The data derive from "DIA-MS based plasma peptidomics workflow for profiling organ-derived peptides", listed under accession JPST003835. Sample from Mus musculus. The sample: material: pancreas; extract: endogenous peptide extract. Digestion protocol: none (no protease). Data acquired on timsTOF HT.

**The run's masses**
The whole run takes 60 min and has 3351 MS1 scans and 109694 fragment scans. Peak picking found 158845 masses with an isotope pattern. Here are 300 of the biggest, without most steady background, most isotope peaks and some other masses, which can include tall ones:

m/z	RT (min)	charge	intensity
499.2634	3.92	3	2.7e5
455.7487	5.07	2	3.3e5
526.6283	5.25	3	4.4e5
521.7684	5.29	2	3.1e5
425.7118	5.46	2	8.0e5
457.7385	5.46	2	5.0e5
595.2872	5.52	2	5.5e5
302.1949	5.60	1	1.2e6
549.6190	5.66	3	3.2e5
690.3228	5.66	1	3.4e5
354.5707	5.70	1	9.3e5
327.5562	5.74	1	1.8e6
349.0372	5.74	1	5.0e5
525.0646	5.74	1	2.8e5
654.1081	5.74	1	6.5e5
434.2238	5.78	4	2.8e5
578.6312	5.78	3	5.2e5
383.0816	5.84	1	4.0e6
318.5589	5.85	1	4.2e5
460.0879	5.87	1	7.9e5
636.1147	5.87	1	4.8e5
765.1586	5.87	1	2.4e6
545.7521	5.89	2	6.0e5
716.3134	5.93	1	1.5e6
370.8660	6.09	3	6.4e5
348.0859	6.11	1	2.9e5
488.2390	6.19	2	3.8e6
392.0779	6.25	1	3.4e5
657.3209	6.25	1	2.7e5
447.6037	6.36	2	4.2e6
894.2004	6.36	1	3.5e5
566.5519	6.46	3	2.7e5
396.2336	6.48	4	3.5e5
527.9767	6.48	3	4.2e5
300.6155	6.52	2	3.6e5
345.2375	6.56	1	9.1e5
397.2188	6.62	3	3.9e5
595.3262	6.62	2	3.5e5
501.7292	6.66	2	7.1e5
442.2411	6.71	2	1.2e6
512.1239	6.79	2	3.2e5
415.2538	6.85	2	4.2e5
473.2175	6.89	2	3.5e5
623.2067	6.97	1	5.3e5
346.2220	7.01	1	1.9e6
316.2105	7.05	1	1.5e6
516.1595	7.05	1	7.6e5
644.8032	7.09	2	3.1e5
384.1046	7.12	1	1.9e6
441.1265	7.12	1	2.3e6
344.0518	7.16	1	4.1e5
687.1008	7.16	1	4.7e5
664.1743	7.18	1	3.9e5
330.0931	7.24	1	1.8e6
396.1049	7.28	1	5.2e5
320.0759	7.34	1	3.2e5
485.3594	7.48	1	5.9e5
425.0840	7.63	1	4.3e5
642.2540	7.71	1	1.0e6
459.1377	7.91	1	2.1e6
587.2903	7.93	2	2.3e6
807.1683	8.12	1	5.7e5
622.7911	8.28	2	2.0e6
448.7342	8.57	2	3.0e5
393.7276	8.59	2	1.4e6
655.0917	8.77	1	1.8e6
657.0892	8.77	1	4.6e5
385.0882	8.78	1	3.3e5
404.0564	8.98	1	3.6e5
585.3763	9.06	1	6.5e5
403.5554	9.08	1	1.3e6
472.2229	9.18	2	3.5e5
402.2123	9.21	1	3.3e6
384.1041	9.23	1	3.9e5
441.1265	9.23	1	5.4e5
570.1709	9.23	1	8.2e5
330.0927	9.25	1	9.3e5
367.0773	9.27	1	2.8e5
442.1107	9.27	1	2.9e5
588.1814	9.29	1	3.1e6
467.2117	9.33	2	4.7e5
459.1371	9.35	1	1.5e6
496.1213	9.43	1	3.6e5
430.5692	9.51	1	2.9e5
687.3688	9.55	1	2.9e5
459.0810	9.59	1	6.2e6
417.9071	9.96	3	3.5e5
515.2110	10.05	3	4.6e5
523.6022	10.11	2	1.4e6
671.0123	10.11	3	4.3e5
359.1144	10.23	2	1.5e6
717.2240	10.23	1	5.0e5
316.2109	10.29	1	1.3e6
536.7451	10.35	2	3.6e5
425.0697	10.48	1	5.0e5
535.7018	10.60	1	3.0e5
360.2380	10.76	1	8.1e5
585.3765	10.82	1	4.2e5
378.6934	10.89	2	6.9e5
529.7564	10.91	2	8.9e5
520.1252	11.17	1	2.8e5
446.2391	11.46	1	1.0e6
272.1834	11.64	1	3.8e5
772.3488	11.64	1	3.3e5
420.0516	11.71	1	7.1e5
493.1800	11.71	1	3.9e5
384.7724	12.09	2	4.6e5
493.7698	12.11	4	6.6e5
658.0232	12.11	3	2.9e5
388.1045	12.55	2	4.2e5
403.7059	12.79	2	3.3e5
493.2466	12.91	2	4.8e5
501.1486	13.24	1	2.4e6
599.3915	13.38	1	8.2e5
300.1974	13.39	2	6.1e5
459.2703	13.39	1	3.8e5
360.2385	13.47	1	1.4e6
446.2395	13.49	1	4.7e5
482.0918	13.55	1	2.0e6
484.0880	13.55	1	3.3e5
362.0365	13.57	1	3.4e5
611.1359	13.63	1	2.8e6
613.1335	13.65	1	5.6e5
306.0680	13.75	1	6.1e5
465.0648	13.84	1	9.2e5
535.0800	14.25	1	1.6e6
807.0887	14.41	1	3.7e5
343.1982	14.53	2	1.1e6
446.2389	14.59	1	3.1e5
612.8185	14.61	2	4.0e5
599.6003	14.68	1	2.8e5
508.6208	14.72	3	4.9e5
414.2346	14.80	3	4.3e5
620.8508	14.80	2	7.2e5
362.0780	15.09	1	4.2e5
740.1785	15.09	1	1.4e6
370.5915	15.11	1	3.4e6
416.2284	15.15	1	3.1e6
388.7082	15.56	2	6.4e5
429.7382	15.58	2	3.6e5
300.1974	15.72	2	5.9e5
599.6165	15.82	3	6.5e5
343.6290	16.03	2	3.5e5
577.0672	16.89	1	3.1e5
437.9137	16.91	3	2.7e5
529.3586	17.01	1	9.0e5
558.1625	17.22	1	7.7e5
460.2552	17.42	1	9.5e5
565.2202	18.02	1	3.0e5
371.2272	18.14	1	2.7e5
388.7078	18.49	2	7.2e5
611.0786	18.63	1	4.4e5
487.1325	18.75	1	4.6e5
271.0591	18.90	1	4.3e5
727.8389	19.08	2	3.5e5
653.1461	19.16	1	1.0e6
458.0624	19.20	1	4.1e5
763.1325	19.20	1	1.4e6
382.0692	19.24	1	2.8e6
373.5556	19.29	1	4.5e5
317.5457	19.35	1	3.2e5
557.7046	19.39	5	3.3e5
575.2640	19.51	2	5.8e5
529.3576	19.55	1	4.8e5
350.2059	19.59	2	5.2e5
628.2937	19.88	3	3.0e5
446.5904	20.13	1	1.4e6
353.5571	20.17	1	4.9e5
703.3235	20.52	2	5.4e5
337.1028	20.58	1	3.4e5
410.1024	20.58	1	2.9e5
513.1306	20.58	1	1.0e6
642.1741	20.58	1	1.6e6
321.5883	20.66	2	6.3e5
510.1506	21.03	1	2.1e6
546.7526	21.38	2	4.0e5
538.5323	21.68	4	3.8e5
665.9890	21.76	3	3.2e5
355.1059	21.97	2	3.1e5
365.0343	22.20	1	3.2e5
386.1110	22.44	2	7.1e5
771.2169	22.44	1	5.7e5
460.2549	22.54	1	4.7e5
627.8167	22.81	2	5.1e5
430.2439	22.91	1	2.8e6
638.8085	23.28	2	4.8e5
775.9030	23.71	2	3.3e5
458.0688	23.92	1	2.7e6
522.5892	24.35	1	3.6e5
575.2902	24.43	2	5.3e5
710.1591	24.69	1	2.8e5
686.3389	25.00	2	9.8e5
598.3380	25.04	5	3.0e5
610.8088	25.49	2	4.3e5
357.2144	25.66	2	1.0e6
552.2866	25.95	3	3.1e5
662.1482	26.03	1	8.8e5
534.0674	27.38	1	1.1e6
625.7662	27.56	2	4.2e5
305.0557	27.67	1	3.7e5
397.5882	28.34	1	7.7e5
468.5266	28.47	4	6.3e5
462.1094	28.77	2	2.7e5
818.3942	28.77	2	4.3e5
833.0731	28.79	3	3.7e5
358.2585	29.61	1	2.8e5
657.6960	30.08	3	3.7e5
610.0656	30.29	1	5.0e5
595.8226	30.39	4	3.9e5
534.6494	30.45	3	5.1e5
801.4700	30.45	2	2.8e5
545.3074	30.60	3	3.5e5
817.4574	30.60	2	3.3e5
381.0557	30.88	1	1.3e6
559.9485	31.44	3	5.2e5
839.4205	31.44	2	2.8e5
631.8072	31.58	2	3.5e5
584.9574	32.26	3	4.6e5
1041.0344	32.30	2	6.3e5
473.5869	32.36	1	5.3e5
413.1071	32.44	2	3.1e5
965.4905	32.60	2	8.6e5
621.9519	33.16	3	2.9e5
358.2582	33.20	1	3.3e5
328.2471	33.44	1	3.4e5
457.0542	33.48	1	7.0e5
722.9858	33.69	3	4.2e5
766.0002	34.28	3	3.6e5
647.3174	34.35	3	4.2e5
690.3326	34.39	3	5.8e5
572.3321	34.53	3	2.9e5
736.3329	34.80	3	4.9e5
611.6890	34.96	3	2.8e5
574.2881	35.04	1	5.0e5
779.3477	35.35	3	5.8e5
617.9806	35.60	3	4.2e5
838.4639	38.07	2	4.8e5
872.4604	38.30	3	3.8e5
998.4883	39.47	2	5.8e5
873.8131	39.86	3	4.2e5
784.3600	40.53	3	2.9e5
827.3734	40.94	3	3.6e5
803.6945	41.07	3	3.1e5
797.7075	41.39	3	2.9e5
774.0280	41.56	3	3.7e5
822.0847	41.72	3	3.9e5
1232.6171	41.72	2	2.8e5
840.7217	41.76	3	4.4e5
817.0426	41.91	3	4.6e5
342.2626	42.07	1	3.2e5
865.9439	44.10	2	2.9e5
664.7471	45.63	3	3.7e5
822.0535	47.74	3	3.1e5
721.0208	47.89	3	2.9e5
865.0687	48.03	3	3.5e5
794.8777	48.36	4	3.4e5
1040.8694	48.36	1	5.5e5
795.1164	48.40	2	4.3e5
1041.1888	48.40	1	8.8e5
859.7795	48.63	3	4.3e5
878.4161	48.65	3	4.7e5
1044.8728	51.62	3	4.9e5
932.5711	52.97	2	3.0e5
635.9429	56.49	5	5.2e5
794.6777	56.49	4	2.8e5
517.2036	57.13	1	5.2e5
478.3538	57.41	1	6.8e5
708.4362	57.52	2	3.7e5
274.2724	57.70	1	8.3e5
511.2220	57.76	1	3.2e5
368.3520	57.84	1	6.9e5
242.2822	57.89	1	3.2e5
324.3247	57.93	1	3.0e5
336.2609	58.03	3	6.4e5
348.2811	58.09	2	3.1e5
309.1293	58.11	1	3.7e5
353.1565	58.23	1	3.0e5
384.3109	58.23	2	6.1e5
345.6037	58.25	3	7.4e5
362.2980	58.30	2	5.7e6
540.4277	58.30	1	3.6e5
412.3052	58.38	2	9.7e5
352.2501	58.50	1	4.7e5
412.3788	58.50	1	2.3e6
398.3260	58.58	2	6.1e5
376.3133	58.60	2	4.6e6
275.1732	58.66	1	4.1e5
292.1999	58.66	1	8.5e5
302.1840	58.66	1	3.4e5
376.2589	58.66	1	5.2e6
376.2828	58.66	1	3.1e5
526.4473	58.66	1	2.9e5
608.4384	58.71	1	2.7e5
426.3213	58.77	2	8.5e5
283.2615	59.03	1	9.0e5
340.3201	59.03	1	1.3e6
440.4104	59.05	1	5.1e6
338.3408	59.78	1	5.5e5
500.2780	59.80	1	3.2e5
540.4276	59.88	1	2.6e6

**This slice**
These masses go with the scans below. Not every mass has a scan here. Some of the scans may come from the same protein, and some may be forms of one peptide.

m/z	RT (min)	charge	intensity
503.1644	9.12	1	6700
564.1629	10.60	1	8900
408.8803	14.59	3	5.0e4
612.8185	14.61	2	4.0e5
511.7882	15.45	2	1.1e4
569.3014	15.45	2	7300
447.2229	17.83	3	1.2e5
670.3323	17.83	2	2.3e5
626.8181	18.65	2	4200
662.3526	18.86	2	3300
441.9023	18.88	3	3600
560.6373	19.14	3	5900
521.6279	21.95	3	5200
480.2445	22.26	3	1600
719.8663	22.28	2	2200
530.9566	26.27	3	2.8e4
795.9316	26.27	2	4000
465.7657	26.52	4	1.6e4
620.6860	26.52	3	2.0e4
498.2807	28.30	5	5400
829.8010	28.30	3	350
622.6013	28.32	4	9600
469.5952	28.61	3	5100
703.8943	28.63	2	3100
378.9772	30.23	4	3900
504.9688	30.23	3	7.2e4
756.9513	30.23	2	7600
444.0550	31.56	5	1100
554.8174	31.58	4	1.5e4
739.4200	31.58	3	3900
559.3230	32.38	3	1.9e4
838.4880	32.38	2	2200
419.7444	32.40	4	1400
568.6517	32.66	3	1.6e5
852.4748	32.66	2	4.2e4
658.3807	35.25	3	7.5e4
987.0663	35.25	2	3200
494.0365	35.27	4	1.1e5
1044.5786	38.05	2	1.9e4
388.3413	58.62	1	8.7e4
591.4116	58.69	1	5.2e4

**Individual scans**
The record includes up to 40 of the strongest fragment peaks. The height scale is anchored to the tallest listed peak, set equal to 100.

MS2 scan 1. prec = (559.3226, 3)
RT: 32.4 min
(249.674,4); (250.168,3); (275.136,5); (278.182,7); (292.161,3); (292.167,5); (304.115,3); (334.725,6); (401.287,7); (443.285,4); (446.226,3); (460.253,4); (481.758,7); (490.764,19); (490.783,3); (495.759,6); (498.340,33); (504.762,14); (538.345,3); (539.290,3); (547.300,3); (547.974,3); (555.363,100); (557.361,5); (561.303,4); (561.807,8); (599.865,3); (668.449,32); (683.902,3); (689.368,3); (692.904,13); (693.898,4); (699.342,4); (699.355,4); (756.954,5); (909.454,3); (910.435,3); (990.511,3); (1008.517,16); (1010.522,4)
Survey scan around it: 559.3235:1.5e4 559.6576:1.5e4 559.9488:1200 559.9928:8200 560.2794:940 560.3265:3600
Sequence: YKWKTDSVIGPIRL
ID confidence: almost certain, 99%
Fragment assignments: 249.674 is y4^2; 275.136 is b2-NH3; 278.182 is y5^2; 292.167 is b2; 304.115 is TDS internal; 334.725 is y6^2; 401.287 is y3; 446.226 is b7-H2O^2; 495.759 is b8-H2O^2; 498.340 is y4; 504.762 is b8^2; 538.345 is y5-NH3; 555.363 is y5; 561.303 is b9^2; 599.865 is y11^2; 668.449 is y6; 683.902 is y12-H2O^2; 689.368 is b5-H2O; 692.904 is y12^2; 756.954 is y13^2; 909.454 is b7; 990.511 is b8-H2O; 1008.517 is b8

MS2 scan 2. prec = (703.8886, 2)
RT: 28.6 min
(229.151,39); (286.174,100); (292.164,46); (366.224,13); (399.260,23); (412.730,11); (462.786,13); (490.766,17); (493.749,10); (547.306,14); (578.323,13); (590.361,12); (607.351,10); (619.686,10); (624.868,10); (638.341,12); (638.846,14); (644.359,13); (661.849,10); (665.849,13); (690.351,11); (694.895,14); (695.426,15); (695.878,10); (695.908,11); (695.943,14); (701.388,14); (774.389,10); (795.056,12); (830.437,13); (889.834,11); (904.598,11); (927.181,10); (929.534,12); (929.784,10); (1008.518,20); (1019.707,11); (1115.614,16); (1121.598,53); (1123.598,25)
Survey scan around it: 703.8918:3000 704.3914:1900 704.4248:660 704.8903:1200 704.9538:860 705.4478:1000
Against scan 1, the neutral mass is about 269.18 Da lighter. Recurring here: that scan's b2 and b8. Shifted by that mass: that scan's y4 to 229.151 (y2 here), y5 to 286.174 (y3 here), y6 to 399.260 (y4 here).
Sequence: YKWKTDSVIGPI
ID confidence: almost certain, 99%
Fragment assignments: 229.151 is y2; 286.174 is y3; 292.164 is b2; 399.260 is y4; 638.341 is b11^2; 638.846 is b11^2 13C; 690.351 is b5-NH3; 694.895 is precursor-H2O^2; 929.534 is y9; 1008.518 is b8; 1115.614 is y10; 1121.598 is b9

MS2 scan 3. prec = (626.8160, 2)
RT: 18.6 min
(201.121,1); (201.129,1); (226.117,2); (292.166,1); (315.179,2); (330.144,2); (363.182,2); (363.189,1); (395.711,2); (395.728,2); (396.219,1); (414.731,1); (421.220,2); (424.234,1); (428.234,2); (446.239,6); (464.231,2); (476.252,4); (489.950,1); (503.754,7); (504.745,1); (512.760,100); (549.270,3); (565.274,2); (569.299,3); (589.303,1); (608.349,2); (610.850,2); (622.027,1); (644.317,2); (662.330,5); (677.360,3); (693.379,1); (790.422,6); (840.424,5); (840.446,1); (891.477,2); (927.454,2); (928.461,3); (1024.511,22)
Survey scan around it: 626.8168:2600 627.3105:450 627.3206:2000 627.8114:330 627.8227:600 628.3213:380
Sequence: DIPSYKWKTD
ID confidence: almost certain, 99%
Fragment assignments: 201.121 is a2; 292.166 is YK internal; 315.179 is KW internal; 363.189 is y3; 464.231 is y7^2; 476.252 is PSYK internal; 503.754 is y8-H2O^2; 512.760 is y8^2; 549.270 is y4; 565.274 is SYKW internal; 569.299 is y9^2; 662.330 is PSYKW internal; 677.360 is y5; 790.422 is PSYKWK internal; 840.424 is y6; 927.454 is y7; 1024.511 is y8

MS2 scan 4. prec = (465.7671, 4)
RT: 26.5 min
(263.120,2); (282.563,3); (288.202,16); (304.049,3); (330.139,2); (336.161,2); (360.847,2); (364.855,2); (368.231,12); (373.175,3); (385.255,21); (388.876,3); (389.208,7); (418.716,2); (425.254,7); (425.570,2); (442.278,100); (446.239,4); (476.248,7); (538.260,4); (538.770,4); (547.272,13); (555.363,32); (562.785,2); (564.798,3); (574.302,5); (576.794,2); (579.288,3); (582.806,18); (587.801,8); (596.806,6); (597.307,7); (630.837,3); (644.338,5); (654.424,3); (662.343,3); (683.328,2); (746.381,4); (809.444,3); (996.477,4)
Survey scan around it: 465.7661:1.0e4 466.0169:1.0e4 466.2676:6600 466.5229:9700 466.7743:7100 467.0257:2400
Sequence: IPSYKWKTDSVIGPIR
ID confidence: highly likely, 85%
Fragment assignments: 288.202 is y2; 368.231 is y3-NH3; 385.255 is y3; 425.254 is y4-NH3; 442.278 is y4; 476.248 is PSYK internal; 555.363 is y5; 644.338 is b11-H2O^2; 654.424 is y6

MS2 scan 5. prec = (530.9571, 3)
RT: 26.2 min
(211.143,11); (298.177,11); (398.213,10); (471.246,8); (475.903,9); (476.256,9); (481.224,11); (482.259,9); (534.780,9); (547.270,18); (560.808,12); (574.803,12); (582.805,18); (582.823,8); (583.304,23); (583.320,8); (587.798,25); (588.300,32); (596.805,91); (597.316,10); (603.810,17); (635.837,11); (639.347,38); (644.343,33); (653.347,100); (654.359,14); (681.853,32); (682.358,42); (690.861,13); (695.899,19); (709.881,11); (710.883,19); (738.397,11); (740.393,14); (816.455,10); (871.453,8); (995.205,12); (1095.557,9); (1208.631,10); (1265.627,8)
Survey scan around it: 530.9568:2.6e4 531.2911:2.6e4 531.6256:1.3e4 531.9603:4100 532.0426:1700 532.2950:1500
Sequence: IPSYKWKTDSVIGP
ID confidence: almost certain, 99%
Fragment assignments: 211.143 is b2; 298.177 is b3; 603.810 is b10^2; 644.343 is b11-H2O^2; 653.347 is b11^2; 681.853 is y12-H2O^2; 682.358 is y12-NH3^2; 690.861 is y12^2; 709.881 is b12^2; 738.397 is b13^2; 816.455 is y8

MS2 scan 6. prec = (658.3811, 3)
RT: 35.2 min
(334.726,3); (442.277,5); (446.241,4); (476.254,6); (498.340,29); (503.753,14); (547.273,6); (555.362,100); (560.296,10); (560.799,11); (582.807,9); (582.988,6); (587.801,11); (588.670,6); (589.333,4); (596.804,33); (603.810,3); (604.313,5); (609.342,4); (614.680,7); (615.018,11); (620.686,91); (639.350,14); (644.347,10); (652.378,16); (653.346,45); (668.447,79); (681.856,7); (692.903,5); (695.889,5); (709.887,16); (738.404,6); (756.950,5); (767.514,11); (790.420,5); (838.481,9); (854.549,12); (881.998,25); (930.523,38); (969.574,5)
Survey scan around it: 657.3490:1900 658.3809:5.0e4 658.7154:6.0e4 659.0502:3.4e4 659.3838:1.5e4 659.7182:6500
Compared with scan 4, this peptide measures about 113.08 Da heavier. Moved by the same mass: that scan's y3 to 498.340 (y4 here), y4 to 555.362 (y5 here), y5 to 668.447 (y6 here), y6 to 767.514 (y7 here).
Sequence: IPSYKWKTDSVIGPIRL
ID confidence: almost certain, 99%
Fragment assignments: 334.726 is y6^2; 476.254 is PSYK internal; 498.340 is y4; 555.362 is y5; 560.296 is b9^2; 560.799 is b9^2 13C; 589.333 is b5; 603.810 is b10^2; 620.686 is y16^3; 644.347 is b11-H2O^2; 652.378 is precursor-H2O^3; 653.346 is b11^2; 668.447 is y6; 692.903 is y12^2; 709.887 is b12^2; 738.404 is b13^2; 756.950 is y13^2; 767.514 is y7; 790.420 is PSYKWK internal; 838.481 is y14^2; 854.549 is y8; 881.998 is y15^2; 930.523 is y16^2; 969.574 is y9

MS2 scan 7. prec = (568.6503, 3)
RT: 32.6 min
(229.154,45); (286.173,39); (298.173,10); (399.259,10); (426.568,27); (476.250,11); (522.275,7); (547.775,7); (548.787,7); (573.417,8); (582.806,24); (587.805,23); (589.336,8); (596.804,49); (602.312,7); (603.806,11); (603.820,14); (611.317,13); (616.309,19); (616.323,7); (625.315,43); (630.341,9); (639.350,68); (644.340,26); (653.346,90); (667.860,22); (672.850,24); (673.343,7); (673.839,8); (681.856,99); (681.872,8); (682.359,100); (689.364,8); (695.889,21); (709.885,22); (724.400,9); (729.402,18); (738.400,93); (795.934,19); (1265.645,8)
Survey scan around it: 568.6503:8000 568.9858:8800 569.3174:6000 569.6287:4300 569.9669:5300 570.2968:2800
Against scan 5, the neutral mass is about 113.08 Da heavier. The peaks in common include scan 5's b3, b10^2, b11^2, b12^2 and b13^2.
Sequence: IPSYKWKTDSVIGPI
ID confidence: almost certain, 99%
Fragment assignments: 229.154 is y2; 286.173 is y3; 298.173 is b3; 399.259 is y4; 476.250 is PSYK internal; 589.336 is b5; 603.806 is b10^2; 644.340 is b11-H2O^2; 653.346 is b11^2; 709.885 is b12^2; 729.402 is b13-H2O^2; 738.400 is b13^2; 795.934 is y14^2

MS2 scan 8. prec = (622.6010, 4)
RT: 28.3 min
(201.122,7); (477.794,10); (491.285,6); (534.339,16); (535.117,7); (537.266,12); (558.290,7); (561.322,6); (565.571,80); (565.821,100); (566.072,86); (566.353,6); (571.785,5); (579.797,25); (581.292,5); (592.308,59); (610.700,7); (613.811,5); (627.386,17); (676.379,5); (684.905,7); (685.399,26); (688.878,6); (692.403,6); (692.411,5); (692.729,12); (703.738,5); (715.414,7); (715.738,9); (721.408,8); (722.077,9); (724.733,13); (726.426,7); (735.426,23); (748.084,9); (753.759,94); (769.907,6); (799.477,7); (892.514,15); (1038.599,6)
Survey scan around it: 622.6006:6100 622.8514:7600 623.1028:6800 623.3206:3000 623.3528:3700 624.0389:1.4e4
Sequence: DIPSYKWKTDSVIGPIRLKRD
ID confidence: almost certain, 99%
Fragment assignments: 201.122 is a2; 477.794 is y8^2; 534.339 is y9^2; 565.571 is y19^4; 565.821 is y19^4 13C; 566.072 is y19^4 13C2; 627.386 is y11^2; 684.905 is y12^2; 692.403 is y17^3; 721.408 is y18^3; 726.426 is y13-H2O^2; 735.426 is y13^2; 753.759 is y19^3; 799.477 is y14^2; 892.514 is y15^2

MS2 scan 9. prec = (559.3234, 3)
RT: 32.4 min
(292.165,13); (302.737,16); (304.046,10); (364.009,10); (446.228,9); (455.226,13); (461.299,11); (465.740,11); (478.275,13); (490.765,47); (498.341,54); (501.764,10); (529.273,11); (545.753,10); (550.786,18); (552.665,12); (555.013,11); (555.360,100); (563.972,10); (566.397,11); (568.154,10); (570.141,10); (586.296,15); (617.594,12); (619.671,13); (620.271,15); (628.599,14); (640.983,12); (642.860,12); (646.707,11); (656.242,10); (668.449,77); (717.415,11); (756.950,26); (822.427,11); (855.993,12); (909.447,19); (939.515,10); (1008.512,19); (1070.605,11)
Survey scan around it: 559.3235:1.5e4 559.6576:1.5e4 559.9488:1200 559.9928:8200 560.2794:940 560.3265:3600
Same precursor as scan 1 and at about the same time. Recurring here: that scan's b2, b7, b8, y4, y5, y6 and y13^2.
Sequence: YKWKTDSVIGPIRL
ID confidence: almost certain, 99%
Fragment assignments: 292.165 is b2; 446.228 is b7-H2O^2; 455.226 is b7^2; 498.341 is y4; 555.360 is y5; 668.449 is y6; 756.950 is y13^2; 822.427 is b6; 909.447 is b7; 1008.512 is b8; 1070.605 is y10

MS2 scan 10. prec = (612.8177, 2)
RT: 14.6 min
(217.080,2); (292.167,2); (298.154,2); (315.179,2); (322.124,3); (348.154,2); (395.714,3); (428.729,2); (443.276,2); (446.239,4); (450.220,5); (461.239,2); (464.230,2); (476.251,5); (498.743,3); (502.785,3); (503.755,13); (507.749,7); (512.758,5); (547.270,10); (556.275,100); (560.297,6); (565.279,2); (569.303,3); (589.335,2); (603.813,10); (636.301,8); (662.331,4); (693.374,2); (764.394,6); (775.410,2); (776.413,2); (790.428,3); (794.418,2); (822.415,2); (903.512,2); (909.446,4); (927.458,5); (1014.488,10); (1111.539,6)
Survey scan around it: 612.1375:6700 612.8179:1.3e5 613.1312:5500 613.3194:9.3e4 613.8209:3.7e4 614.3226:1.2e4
Relative to scan 6, this peptide measures about 748.50 Da lighter. Recurring here: scan 6's b5 and b9^2. Moved by the same mass, divided by the ion's charge: scan 6's y14^2 to 464.230 (y7^2 here), y15^2 to 507.749 (y8^2 here), y16^2 to 556.275 (y9^2 here).
Sequence: IPSYKWKTDS
ID confidence: almost certain, 99%
Fragment assignments: 217.080 is TD internal; 292.167 is YK internal; 315.179 is KW internal; 322.124 is y3; 348.154 is PSY internal; 443.276 is KWK internal; 450.220 is y4; 461.239 is b4; 464.230 is y7^2; 476.251 is PSYK internal; 498.743 is y8-H2O^2; 502.785 is b8^2; 507.749 is y8^2; 547.270 is y9-H2O^2; 556.275 is y9^2; 560.297 is b9^2; 565.279 is SYKW internal; 589.335 is b5; 603.813 is precursor-H2O^2; 636.301 is y5; 662.331 is PSYKW internal; 764.394 is y6; 775.410 is b6; 790.428 is PSYKWK internal; 903.512 is b7; 909.446 is y7-H2O; 927.458 is y7; 1014.488 is y8; 1111.539 is y9

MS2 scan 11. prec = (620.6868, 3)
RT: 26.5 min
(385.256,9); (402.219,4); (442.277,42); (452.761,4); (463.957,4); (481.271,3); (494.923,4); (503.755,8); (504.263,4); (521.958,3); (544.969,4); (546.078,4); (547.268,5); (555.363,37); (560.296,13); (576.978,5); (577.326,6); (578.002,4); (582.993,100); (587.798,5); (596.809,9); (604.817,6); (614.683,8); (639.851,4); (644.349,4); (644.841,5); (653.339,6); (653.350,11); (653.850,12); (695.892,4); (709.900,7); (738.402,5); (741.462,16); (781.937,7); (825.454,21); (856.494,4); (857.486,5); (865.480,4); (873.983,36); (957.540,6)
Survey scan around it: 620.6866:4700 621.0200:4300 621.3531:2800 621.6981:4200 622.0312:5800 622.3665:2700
Same neutral mass as scan 4, in a different charge state and at about the same time. Shared peaks include scan 4's y3, y4 and y5.
Sequence: IPSYKWKTDSVIGPIR
ID confidence: almost certain, 99%
Fragment assignments: 385.256 is y3; 442.277 is y4; 555.363 is y5; 560.296 is b9^2; 582.993 is y15^3; 614.683 is precursor-H2O^3; 644.349 is b11-H2O^2; 644.841 is b11-NH3^2; 653.350 is b11^2; 653.850 is b11^2 13C; 709.900 is b12^2; 738.402 is b13^2; 741.462 is y7; 781.937 is y13^2; 825.454 is y14^2; 856.494 is y8; 865.480 is y15-NH3^2; 873.983 is y15^2; 957.540 is y9

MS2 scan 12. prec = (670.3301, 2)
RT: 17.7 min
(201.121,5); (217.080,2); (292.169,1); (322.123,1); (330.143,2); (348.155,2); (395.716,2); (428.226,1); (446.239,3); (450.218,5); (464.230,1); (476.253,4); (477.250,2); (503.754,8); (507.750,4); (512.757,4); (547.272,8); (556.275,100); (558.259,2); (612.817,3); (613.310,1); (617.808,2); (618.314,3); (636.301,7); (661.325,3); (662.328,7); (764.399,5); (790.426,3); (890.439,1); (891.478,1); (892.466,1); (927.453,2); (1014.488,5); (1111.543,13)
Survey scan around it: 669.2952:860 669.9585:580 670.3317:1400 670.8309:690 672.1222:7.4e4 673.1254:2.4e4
Relative to scan 3, this peptide measures about 87.03 Da heavier. Shifted by that mass: that scan's y3 to 450.218 (y4 here), y4 to 636.301 (y5 here), y5 to 764.399 (y6 here), y6 to 927.453 (y7 here), y7 to 1014.488 (y8 here).
Sequence: DIPSYKWKTDS
ID confidence: almost certain, 99%
Fragment assignments: 201.121 is a2; 217.080 is TD internal; 322.123 is y3; 330.143 is PSY-H2O internal; 348.155 is PSY internal; 450.218 is y4; 464.230 is y7^2; 476.253 is PSYK internal; 507.750 is y8^2; 547.272 is y9-H2O^2; 556.275 is y9^2; 558.259 is b5-H2O; 612.817 is y10^2; 617.808 is b10^2; 636.301 is y5; 661.325 is precursor-H2O^2; 662.328 is PSYKW internal; 764.399 is y6; 790.426 is PSYKWK internal; 890.439 is b7; 927.453 is y7; 1014.488 is y8; 1111.543 is y9

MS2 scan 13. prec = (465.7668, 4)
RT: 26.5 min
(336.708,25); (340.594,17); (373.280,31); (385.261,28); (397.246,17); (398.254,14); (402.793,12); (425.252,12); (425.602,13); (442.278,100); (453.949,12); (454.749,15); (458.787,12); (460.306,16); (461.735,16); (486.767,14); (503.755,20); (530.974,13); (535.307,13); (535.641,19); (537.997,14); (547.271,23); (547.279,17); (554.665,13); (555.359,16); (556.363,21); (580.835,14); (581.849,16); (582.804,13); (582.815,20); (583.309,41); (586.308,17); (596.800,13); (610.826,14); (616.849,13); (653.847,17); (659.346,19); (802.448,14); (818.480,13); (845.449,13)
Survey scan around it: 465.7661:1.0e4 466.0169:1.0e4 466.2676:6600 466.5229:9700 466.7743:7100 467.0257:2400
Same neutral mass as scan 11, at another charge and at about the same time. Shared peaks include scan 11's y3, y4 and y5.
Sequence: IPSYKWKTDSVIGPIR
ID confidence: about even, 60%
Fragment assignments: 385.261 is y3; 425.252 is y4-NH3; 442.278 is y4; 555.359 is y5

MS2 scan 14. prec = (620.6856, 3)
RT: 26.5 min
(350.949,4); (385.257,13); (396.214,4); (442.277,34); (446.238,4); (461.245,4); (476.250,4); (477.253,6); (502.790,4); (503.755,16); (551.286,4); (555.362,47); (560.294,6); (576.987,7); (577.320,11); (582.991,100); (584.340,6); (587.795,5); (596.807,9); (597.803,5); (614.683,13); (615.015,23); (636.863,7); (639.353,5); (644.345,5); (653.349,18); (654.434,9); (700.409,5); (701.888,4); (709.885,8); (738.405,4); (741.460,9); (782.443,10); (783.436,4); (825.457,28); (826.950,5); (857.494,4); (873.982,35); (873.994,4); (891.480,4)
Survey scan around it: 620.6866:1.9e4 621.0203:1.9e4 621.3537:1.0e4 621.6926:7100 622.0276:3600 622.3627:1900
Same precursor as scan 11 and at about the same time. Recurring here: that scan's b13^2, y3, y4, y5, y7, y14^2, y15^2 and y15^3.
Sequence: IPSYKWKTDSVIGPIR
ID confidence: almost certain, 99%
Fragment assignments: 385.257 is y3; 442.277 is y4; 461.245 is b4; 476.250 is PSYK internal; 502.790 is b8^2; 551.286 is b9-H2O^2; 555.362 is y5; 560.294 is b9^2; 582.991 is y15^3; 614.683 is precursor-H2O^3; 615.015 is precursor-NH3^3; 644.345 is b11-H2O^2; 653.349 is b11^2; 654.434 is y6; 700.409 is y12^2; 709.885 is b12^2; 738.405 is b13^2; 741.460 is y7; 825.457 is y14^2; 873.982 is y15^2

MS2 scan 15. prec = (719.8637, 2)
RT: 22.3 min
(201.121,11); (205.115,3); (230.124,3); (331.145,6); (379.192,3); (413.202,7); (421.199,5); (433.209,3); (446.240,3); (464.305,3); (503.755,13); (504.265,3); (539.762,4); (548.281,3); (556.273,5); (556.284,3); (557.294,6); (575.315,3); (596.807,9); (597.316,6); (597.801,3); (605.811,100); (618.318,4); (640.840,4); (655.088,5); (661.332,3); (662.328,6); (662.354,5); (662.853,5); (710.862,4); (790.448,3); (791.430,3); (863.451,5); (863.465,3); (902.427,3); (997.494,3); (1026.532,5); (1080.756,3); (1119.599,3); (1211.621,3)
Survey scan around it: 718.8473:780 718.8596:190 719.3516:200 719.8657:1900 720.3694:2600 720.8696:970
Compared with scan 12, this peptide measures about 99.07 Da heavier. Moved by the same mass, divided by the ion's charge: that scan's y3 to 421.199 (y4 here), y6 to 863.465 (y7 here), y7 to 1026.532 (y8 here), y8^2 to 557.294 (y9^2 here), y9^2 to 605.811 (y10^2 here).
Sequence: DIPSYKWKTDSV
ID confidence: almost certain, 99%
Fragment assignments: 201.121 is a2; 205.115 is y2; 413.202 is b4; 421.199 is y4; 548.281 is y9-H2O^2; 557.294 is y9^2; 596.807 is y10-H2O^2; 605.811 is y10^2; 661.332 is b11^2; 662.354 is y11^2; 662.853 is y11^2 13C; 710.862 is precursor-H2O^2; 863.465 is y7; 1026.532 is y8; 1119.599 is b9

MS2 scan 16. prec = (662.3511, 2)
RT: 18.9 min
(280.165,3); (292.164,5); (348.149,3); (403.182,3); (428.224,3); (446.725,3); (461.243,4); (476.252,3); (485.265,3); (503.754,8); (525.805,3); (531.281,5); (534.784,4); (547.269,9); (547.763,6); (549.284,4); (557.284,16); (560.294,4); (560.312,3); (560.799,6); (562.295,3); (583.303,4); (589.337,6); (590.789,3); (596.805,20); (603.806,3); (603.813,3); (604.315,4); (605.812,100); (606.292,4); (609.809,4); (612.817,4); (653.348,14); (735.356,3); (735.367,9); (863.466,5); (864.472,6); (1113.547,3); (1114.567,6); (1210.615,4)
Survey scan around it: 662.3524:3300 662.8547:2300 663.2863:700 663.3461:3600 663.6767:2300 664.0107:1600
Compared with scan 10, this peptide measures about 99.07 Da heavier. The peaks in common include that scan's b4, b5 and b9^2. Moved by the same mass, divided by the ion's charge: scan 10's y4 to 549.284 (y5 here), y5 to 735.367 (y6 here), y6 to 863.466 (y7 here), y8^2 to 557.284 (y9^2 here), y9 to 1210.615 (y10 here).
Sequence: IPSYKWKTDSV
ID confidence: almost certain, 99%
Fragment assignments: 280.165 is b3-H2O; 403.182 is y4-H2O; 461.243 is b4; 476.252 is PSYK internal; 531.281 is y5-H2O; 549.284 is y5; 557.284 is y9^2; 560.294 is b9^2; 589.337 is b5; 596.805 is y10-H2O^2; 603.813 is b10^2; 604.315 is b10^2 13C; 605.812 is y10^2; 653.348 is precursor-H2O^2; 735.367 is y6; 863.466 is y7; 1210.615 is y10

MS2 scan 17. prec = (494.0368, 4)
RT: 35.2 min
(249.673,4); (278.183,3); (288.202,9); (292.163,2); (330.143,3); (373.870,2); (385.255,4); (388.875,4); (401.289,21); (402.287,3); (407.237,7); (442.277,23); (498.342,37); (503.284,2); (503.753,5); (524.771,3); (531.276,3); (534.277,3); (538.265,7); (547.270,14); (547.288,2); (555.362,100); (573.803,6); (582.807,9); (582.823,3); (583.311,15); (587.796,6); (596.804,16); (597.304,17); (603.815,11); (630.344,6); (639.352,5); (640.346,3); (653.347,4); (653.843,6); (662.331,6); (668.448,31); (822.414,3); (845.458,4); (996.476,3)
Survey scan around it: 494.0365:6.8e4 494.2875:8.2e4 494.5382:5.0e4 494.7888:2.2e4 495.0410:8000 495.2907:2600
Same neutral mass as scan 6, in a different charge state and at about the same time. The peaks in common include scan 6's b10^2, b11^2, y4, y5 and y6.
Sequence: IPSYKWKTDSVIGPIRL
ID confidence: highly likely, 90%
Fragment assignments: 249.673 is y4^2; 278.183 is y5^2; 288.202 is y2; 373.870 is b9^3; 401.289 is y3; 498.342 is y4; 555.362 is y5; 603.815 is b10^2; 653.347 is b11^2; 653.843 is b11^2 13C; 662.331 is PSYKW internal; 668.448 is y6

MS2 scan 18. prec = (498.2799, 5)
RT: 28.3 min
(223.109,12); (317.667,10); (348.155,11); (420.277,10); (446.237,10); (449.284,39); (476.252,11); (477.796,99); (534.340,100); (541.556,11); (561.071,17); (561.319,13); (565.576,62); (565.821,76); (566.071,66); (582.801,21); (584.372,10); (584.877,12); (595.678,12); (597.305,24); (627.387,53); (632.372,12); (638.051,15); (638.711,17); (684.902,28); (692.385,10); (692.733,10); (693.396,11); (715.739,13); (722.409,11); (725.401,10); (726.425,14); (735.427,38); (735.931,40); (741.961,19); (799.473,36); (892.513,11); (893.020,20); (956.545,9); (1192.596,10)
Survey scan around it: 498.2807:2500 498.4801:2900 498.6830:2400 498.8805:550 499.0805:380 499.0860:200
The same neutral mass as scan 8, in a different charge state and at about the same time. Shared peaks include scan 8's y8^2, y9^2, y11^2, y12^2, y13^2, y14^2 and y15^2.
Sequence: DIPSYKWKTDSVIGPIRLKRD
ID confidence: almost certain, 99%
Fragment assignments: 348.155 is PSY internal; 449.284 is y7^2; 476.252 is PSYK internal; 477.796 is y8^2; 534.340 is y9^2; 627.387 is y11^2; 638.051 is y16^3; 684.902 is y12^2; 726.425 is y13-H2O^2; 735.427 is y13^2; 735.931 is y13^2 13C; 799.473 is y14^2; 892.513 is y15^2; 893.020 is y15^2 13C

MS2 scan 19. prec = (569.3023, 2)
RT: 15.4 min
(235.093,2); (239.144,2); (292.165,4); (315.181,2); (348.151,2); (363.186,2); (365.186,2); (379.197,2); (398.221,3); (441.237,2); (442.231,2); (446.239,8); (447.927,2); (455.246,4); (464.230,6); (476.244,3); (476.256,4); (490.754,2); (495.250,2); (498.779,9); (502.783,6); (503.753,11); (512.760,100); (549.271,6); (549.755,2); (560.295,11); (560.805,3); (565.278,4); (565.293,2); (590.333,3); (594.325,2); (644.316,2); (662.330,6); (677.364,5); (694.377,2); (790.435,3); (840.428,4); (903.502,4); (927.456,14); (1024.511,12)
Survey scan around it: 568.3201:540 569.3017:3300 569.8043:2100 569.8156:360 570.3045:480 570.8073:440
Relative to scan 10, this peptide measures about 87.03 Da lighter. Recurring here: scan 10's b7 and b8^2. Shifted by that mass: scan 10's y3 to 235.093 (y2 here), y4 to 363.186 (y3 here), y5 to 549.271 (y4 here), y6 to 677.364 (y5 here), y7 to 840.428 (y6 here).
Sequence: IPSYKWKTD
ID confidence: almost certain, 99%
Fragment assignments: 235.093 is y2; 292.165 is YK internal; 315.181 is KW internal; 363.186 is y3; 379.197 is SYK internal; 464.230 is y7^2; 502.783 is b8^2; 503.753 is y8-H2O^2; 512.760 is y8^2; 549.271 is y4; 560.295 is precursor-H2O^2; 565.278 is SYKW internal; 662.330 is PSYKW internal; 677.364 is y5; 840.428 is y6; 903.502 is b7; 927.456 is y7; 1024.511 is y8

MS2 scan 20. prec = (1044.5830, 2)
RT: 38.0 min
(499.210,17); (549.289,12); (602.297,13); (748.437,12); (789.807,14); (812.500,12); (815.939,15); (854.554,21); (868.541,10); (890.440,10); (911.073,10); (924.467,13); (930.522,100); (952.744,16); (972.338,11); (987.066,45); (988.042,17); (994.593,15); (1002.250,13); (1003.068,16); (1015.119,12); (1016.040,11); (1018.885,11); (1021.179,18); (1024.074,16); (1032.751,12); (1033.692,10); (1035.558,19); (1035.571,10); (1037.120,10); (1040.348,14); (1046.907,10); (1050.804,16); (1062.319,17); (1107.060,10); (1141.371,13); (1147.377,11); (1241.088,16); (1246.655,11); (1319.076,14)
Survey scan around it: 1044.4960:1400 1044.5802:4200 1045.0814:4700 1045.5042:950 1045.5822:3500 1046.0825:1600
Relative to scan 15, this peptide measures about 649.44 Da heavier. Shifted by that mass, divided by the ion's charge: scan 15's y2 to 854.554 (y8 here), y10^2 to 930.522 (y16^2 here), y11^2 to 987.066 (y17^2 here).
Sequence: DIPSYKWKTDSVIGPIRL
ID confidence: about even, 60%
Fragment assignments: 748.437 is y13-NH3^2; 854.554 is y8; 890.440 is b7; 930.522 is y16^2; 987.066 is y17^2; 1035.571 is precursor-H2O^2

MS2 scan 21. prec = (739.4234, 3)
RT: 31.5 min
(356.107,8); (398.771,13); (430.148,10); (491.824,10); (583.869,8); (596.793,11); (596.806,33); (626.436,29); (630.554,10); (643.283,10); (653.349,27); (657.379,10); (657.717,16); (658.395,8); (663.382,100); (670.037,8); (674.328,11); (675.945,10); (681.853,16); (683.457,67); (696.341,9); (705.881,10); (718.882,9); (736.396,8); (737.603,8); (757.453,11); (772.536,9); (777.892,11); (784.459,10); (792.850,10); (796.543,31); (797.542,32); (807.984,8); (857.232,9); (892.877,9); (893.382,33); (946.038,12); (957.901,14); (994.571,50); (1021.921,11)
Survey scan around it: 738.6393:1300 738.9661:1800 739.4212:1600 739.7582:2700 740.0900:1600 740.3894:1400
Compared with scan 8, this peptide measures about 271.13 Da lighter. Moved by the same mass, divided by the ion's charge: scan 8's y9^2 to 398.771 (y7^2 here), y11^2 to 491.824 (y9^2 here), y19^3 to 663.382 (y17^3 here).
Sequence: DIPSYKWKTDSVIGPIRLK
ID confidence: highly likely, 90%
Fragment assignments: 398.771 is y7^2; 491.824 is y9^2; 626.436 is y5; 663.382 is y17^3; 683.457 is y6; 796.543 is y7; 797.542 is y7 13C; 946.038 is y16^2; 994.571 is y17^2

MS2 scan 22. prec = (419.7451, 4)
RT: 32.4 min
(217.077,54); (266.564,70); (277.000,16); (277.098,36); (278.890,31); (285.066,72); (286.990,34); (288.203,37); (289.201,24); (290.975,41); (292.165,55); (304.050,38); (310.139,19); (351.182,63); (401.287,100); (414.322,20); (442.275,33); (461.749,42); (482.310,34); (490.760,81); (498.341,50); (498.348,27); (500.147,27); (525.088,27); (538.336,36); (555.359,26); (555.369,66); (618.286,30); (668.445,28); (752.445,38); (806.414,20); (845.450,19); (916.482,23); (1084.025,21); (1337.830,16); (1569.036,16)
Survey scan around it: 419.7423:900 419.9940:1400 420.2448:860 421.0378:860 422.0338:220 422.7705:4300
Same neutral mass as scan 9, at another charge and at about the same time. Recurring here: scan 9's b2, y4, y5 and y6.
Sequence: YKWKTDSVIGPIRL
ID confidence: highly likely, 90%
Fragment assignments: 288.203 is y2; 292.165 is b2; 401.287 is y3; 498.341 is y4; 538.336 is y5-NH3; 555.359 is y5; 668.445 is y6

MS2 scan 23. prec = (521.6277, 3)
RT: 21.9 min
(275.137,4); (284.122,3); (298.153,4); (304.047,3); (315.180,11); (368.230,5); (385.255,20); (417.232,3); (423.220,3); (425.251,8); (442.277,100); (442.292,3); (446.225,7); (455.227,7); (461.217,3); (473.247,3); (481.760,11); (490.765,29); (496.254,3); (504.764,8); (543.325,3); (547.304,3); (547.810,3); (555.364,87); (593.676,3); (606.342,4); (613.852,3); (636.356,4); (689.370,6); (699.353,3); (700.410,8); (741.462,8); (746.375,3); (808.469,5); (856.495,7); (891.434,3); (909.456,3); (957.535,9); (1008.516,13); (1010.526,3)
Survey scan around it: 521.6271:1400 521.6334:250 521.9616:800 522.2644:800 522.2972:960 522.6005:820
Against scan 1, this peptide measures about 113.08 Da lighter. Recurring here: scan 1's b7, b8 and b8^2. Shifted by that mass, divided by the ion's charge: that scan's y4 to 385.255 (y3 here), y5 to 442.277 (y4 here), y6 to 555.364 (y5 here), y11^2 to 543.325 (y10^2 here), y12^2 to 636.356 (y11^2 here).
Sequence: YKWKTDSVIGPIR
ID confidence: almost certain, 99%
Fragment assignments: 275.137 is b2-NH3; 315.180 is KW internal; 368.230 is y3-NH3; 385.255 is y3; 425.251 is y4-NH3; 442.277 is y4; 446.225 is b7-H2O^2; 455.227 is b7^2; 461.217 is b3-NH3; 496.254 is b8-NH3^2; 504.764 is b8^2; 543.325 is y10^2; 555.364 is y5; 606.342 is b4; 636.356 is y11^2; 689.370 is b5-H2O; 700.410 is y12^2; 741.462 is y7; 856.495 is y8; 891.434 is b7-H2O; 909.456 is b7; 957.535 is y9; 1008.516 is b8

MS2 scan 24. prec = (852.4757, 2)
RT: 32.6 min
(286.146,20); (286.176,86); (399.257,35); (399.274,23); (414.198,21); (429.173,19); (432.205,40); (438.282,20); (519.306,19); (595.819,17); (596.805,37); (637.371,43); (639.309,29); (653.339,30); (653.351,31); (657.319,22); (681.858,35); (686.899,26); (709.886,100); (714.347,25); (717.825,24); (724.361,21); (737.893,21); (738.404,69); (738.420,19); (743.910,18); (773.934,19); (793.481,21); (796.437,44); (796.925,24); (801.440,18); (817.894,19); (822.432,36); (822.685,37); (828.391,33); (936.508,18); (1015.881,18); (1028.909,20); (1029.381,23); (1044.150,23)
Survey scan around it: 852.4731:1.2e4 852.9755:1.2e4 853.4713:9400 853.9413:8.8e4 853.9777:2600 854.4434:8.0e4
The same neutral mass as scan 7, at another charge and at about the same time. The peaks in common include that scan's b11^2, b12^2, b13^2, y3 and y4.
Sequence: IPSYKWKTDSVIGPI
ID confidence: more likely than not, 70%
Fragment assignments: 286.176 is y3; 399.257 is y4; 653.351 is b11^2; 709.886 is b12^2; 738.404 is b13^2; 801.440 is y8

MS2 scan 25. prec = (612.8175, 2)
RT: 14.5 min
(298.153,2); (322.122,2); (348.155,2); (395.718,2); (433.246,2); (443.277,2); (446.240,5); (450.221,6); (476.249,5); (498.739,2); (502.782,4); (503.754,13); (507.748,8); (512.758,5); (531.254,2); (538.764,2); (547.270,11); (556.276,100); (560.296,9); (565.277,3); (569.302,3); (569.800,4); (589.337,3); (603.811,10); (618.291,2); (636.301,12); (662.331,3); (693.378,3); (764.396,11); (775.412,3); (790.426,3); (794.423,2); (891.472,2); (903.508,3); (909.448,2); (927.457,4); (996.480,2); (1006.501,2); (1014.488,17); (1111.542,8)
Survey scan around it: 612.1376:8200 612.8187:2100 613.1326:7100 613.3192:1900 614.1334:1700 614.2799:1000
The same precursor as scan 10 and at about the same time. Shared peaks include that scan's y4, y5, y6, y7, y8, y8^2, y9 and y9^2.
Sequence: IPSYKWKTDS
ID confidence: almost certain, 99%
Fragment assignments: 322.122 is y3; 348.155 is PSY internal; 443.277 is KWK internal; 450.221 is y4; 476.249 is PSYK internal; 498.739 is y8-H2O^2; 502.782 is b8^2; 507.748 is y8^2; 531.254 is WKTD internal; 547.270 is y9-H2O^2; 556.276 is y9^2; 560.296 is b9^2; 565.277 is SYKW internal; 589.337 is b5; 603.811 is precursor-H2O^2; 618.291 is y5-H2O; 636.301 is y5; 662.331 is PSYKW internal; 764.396 is y6; 775.412 is b6; 790.426 is PSYKWK internal; 903.508 is b7; 909.448 is y7-H2O; 927.457 is y7; 996.480 is y8-H2O; 1014.488 is y8; 1111.542 is y9

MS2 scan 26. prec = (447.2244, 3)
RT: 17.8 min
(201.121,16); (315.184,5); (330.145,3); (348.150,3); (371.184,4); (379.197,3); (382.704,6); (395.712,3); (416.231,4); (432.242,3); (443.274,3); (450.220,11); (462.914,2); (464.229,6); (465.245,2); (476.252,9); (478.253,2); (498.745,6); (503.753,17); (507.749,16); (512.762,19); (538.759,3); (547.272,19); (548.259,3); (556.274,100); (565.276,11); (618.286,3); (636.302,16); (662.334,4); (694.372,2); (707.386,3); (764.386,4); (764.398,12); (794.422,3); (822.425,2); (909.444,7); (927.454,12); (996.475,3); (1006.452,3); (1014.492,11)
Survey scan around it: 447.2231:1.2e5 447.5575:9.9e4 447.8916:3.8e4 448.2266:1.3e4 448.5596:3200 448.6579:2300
Same neutral mass as scan 12, in a different charge state and at about the same time. The peaks in common include scan 12's y4, y5, y6, y7, y7^2, y8, y8^2 and y9^2.
Sequence: DIPSYKWKTDS
ID confidence: almost certain, 99%
Fragment assignments: 201.121 is a2; 315.184 is KW internal; 371.184 is y9^3; 379.197 is SYK internal; 382.704 is y6^2; 416.231 is WKT internal; 443.274 is KWK internal; 450.220 is y4; 464.229 is y7^2; 476.252 is PSYK internal; 498.745 is y8-H2O^2; 507.749 is y8^2; 547.272 is y9-H2O^2; 556.274 is y9^2; 565.276 is SYKW internal; 618.286 is y5-H2O; 636.302 is y5; 662.334 is PSYKW internal; 764.398 is y6; 909.444 is y7-H2O; 927.454 is y7; 996.475 is y8-H2O; 1014.492 is y8

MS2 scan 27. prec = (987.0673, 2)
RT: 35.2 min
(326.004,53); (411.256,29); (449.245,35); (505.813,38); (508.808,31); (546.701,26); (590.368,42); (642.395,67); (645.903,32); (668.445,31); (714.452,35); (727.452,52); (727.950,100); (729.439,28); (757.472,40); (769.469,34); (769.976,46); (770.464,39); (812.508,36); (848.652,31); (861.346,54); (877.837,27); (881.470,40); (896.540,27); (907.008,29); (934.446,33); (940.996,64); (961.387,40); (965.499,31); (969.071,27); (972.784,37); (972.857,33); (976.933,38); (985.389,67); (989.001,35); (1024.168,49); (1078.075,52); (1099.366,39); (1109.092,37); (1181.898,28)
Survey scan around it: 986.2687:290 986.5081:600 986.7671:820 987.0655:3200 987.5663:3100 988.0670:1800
Sequence: IPSYKWKTDSVIGPIRL
ID confidence: about even, 60%
Fragment assignments: 668.445 is y6

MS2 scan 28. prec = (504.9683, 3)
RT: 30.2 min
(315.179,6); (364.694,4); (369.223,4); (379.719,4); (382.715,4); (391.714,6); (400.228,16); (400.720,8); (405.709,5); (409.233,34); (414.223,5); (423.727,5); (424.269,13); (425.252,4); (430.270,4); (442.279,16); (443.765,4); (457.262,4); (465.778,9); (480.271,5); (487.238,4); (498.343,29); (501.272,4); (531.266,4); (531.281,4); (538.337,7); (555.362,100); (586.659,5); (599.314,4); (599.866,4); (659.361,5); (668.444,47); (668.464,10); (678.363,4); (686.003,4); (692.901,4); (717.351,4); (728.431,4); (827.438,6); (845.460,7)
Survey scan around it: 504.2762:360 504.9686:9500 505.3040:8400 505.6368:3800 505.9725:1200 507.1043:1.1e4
Compared with scan 1, the neutral mass is about 163.06 Da lighter. Recurring here: scan 1's y4, y5, y6, y11^2 and y12^2. Moved by the same mass: scan 1's b8 to 845.460 (b7 here).
Sequence: KWKTDSVIGPIRL
ID confidence: almost certain, 99%
Fragment assignments: 315.179 is b2; 364.694 is b6-H2O^2; 414.223 is b7-H2O^2; 424.269 is GPIR internal; 498.343 is y4; 538.337 is y5-NH3; 555.362 is y5; 599.866 is y11^2; 659.361 is b5; 668.444 is y6; 692.901 is y12^2; 827.438 is b7-H2O; 845.460 is b7

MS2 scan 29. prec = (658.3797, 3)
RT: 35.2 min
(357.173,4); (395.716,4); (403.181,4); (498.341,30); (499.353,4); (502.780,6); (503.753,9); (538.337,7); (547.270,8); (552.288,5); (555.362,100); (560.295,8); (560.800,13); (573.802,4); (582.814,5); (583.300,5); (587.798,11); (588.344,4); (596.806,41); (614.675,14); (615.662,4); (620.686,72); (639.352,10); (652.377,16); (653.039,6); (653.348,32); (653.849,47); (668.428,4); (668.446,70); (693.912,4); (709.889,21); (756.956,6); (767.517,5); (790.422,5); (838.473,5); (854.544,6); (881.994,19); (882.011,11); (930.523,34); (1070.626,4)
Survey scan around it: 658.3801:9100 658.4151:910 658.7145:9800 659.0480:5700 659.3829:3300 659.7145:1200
The same neutral mass as scan 17, in a different charge state and at about the same time. The peaks in common include that scan's b11^2, y4, y5 and y6.
Sequence: IPSYKWKTDSVIGPIRL
ID confidence: almost certain, 99%
Fragment assignments: 403.181 is TDSV internal; 498.341 is y4; 502.780 is b8^2; 538.337 is y5-NH3; 555.362 is y5; 560.295 is b9^2; 620.686 is y16^3; 652.377 is precursor-H2O^3; 653.348 is b11^2; 653.849 is b11^2 13C; 668.446 is y6; 709.889 is b12^2; 756.956 is y13^2; 767.517 is y7; 790.422 is PSYKWK internal; 838.473 is y14^2; 854.544 is y8; 881.994 is y15^2; 930.523 is y16^2; 1070.626 is y10

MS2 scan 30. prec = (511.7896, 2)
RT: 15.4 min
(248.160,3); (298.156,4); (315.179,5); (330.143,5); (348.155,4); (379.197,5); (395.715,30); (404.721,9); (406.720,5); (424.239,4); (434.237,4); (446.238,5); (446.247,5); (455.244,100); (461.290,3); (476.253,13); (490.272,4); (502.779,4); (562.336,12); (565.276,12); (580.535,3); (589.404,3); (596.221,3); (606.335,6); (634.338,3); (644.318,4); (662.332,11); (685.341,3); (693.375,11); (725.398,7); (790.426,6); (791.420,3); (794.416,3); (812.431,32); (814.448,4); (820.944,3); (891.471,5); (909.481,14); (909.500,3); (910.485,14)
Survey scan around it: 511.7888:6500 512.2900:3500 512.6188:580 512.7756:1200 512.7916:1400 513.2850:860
Compared with scan 19, this peptide measures about 115.03 Da lighter. Shifted by that mass: that scan's y3 to 248.160 (y2 here), y4 to 434.237 (y3 here), y5 to 562.336 (y4 here), y6 to 725.398 (y5 here), y7 to 812.431 (y6 here).
Sequence: IPSYKWKT
ID confidence: almost certain, 99%
Fragment assignments: 248.160 is y2; 315.179 is KW internal; 330.143 is PSY-H2O internal; 348.155 is PSY internal; 379.197 is SYK internal; 406.720 is y6^2; 434.237 is y3; 446.238 is y7-H2O^2; 455.244 is y7^2; 476.253 is PSYK internal; 502.779 is precursor-H2O^2; 562.336 is y4; 565.276 is SYKW internal; 606.335 is YKWK internal; 662.332 is PSYKW internal; 725.398 is y5; 790.426 is PSYKWK internal; 794.416 is y6-H2O; 812.431 is y6; 891.471 is y7-H2O; 909.481 is y7; 910.485 is y7 13C

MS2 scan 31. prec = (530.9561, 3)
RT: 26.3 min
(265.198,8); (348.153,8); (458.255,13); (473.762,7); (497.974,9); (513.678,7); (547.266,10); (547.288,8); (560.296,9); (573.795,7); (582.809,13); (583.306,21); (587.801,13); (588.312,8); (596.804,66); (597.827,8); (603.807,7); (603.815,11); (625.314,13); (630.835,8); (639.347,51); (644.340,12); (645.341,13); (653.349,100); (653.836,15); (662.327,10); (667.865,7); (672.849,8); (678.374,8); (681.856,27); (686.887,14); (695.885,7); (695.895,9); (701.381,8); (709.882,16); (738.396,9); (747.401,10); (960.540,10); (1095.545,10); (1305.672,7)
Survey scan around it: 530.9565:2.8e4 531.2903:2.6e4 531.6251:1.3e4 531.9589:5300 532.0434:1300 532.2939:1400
Relative to scan 7, the neutral mass is about 113.08 Da lighter. Shifted by that mass, divided by the ion's charge: scan 7's b10^2 to 547.266 (b9^2 here), b11^2 to 596.804 (b10^2 here), b12^2 to 653.349 (b11^2 here), b13^2 to 681.856 (b12^2 here).
Sequence: PSYKWKTDSVIGPI
ID confidence: almost certain, 99%
Fragment assignments: 348.153 is b3; 547.266 is b9^2; 587.801 is b10-H2O^2; 596.804 is b10^2; 644.340 is b11-H2O^2; 653.349 is b11^2; 662.327 is b5; 672.849 is b12-H2O^2; 681.856 is b12^2; 738.396 is y13-H2O^2; 747.401 is y13^2; 1305.672 is b11

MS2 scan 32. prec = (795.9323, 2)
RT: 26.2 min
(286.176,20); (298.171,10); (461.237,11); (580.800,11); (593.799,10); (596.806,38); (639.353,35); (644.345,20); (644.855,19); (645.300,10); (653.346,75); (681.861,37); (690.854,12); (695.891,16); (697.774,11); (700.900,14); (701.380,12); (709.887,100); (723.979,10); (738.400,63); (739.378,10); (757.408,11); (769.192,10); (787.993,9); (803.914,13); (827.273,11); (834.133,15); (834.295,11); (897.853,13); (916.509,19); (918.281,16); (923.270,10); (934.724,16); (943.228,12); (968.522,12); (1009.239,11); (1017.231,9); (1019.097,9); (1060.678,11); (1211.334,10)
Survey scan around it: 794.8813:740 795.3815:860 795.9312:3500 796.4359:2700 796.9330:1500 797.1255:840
The same neutral mass as scan 5, in a different charge state and at about the same time. Recurring here: scan 5's b3, b11^2, b12^2, b13^2 and y12^2.
Sequence: IPSYKWKTDSVIGP
ID confidence: almost certain, 99%
Fragment assignments: 286.176 is y3; 298.171 is b3; 461.237 is b4; 644.345 is b11-H2O^2; 653.346 is b11^2; 681.861 is y12-H2O^2; 690.854 is y12^2; 701.380 is b12-NH3^2; 709.887 is b12^2; 738.400 is b13^2; 739.378 is y13^2; 757.408 is b6-H2O

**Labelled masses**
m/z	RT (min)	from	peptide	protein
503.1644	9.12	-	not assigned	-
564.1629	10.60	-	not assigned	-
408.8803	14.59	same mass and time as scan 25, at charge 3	IPSYKWKTDS	Cuzd1
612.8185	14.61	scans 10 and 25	IPSYKWKTDS	Cuzd1
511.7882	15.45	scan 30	IPSYKWKT	Cuzd1
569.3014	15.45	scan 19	IPSYKWKTD	Cuzd1
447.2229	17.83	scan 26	DIPSYKWKTDS	Cuzd1
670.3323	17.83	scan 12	DIPSYKWKTDS	Cuzd1
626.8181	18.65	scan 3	DIPSYKWKTD	Cuzd1
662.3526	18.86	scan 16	IPSYKWKTDSV	Cuzd1
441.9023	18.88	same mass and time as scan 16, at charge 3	IPSYKWKTDSV	Cuzd1
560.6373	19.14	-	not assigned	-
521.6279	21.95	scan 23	YKWKTDSVIGPIR	Cuzd1
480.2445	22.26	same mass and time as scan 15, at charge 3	DIPSYKWKTDSV	Cuzd1
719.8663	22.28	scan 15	DIPSYKWKTDSV	Cuzd1
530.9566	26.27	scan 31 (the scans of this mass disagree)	PSYKWKTDSVIGPI	Cuzd1
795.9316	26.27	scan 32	IPSYKWKTDSVIGP	Cuzd1
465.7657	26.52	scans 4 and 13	IPSYKWKTDSVIGPIR	Cuzd1
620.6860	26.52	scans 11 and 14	IPSYKWKTDSVIGPIR	Cuzd1
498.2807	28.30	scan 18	DIPSYKWKTDSVIGPIRLKRD	Cuzd1
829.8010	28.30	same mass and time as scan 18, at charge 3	DIPSYKWKTDSVIGPIRLKRD	Cuzd1
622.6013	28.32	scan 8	DIPSYKWKTDSVIGPIRLKRD	Cuzd1
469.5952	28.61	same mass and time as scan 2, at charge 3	YKWKTDSVIGPI	Cuzd1
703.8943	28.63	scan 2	YKWKTDSVIGPI	Cuzd1
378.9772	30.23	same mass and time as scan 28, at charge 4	KWKTDSVIGPIRL	Cuzd1
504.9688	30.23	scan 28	KWKTDSVIGPIRL	Cuzd1
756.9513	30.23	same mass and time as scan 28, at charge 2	KWKTDSVIGPIRL	Cuzd1
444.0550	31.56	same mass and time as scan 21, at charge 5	DIPSYKWKTDSVIGPIRLK	Cuzd1
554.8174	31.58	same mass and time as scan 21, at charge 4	DIPSYKWKTDSVIGPIRLK	Cuzd1
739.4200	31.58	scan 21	DIPSYKWKTDSVIGPIRLK	Cuzd1
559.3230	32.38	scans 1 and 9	YKWKTDSVIGPIRL	Cuzd1
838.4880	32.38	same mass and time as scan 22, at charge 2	YKWKTDSVIGPIRL	Cuzd1
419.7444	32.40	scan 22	YKWKTDSVIGPIRL	Cuzd1
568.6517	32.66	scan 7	IPSYKWKTDSVIGPI	Cuzd1
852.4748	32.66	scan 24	IPSYKWKTDSVIGPI (uncertain)	Cuzd1, if the peptide is right
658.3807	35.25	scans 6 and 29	IPSYKWKTDSVIGPIRL	Cuzd1
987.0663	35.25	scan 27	IPSYKWKTDSVIGPIRL (uncertain)	Cuzd1, if the peptide is right
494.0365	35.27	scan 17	IPSYKWKTDSVIGPIRL	Cuzd1
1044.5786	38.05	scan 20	DIPSYKWKTDSVIGPIRL (uncertain)	Cuzd1, if the peptide is right
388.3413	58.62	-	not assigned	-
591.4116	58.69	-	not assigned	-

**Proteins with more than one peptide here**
- Scans 1, 2, 3, 4, 5, 6, 7, 8, 9, 10, 11, 12, 14, 15, 16, 17, 18, 19, 21, 22, 23, 25, 26, 28, 29, 30, 31 and 32: 18 peptides of CUB and zona pellucida-like domain-containing protein 1 (Cuzd1, P70412). These scans cover residues 523-543 of its 607 residues. Scans 13, 20, 24 and 27 may belong here too.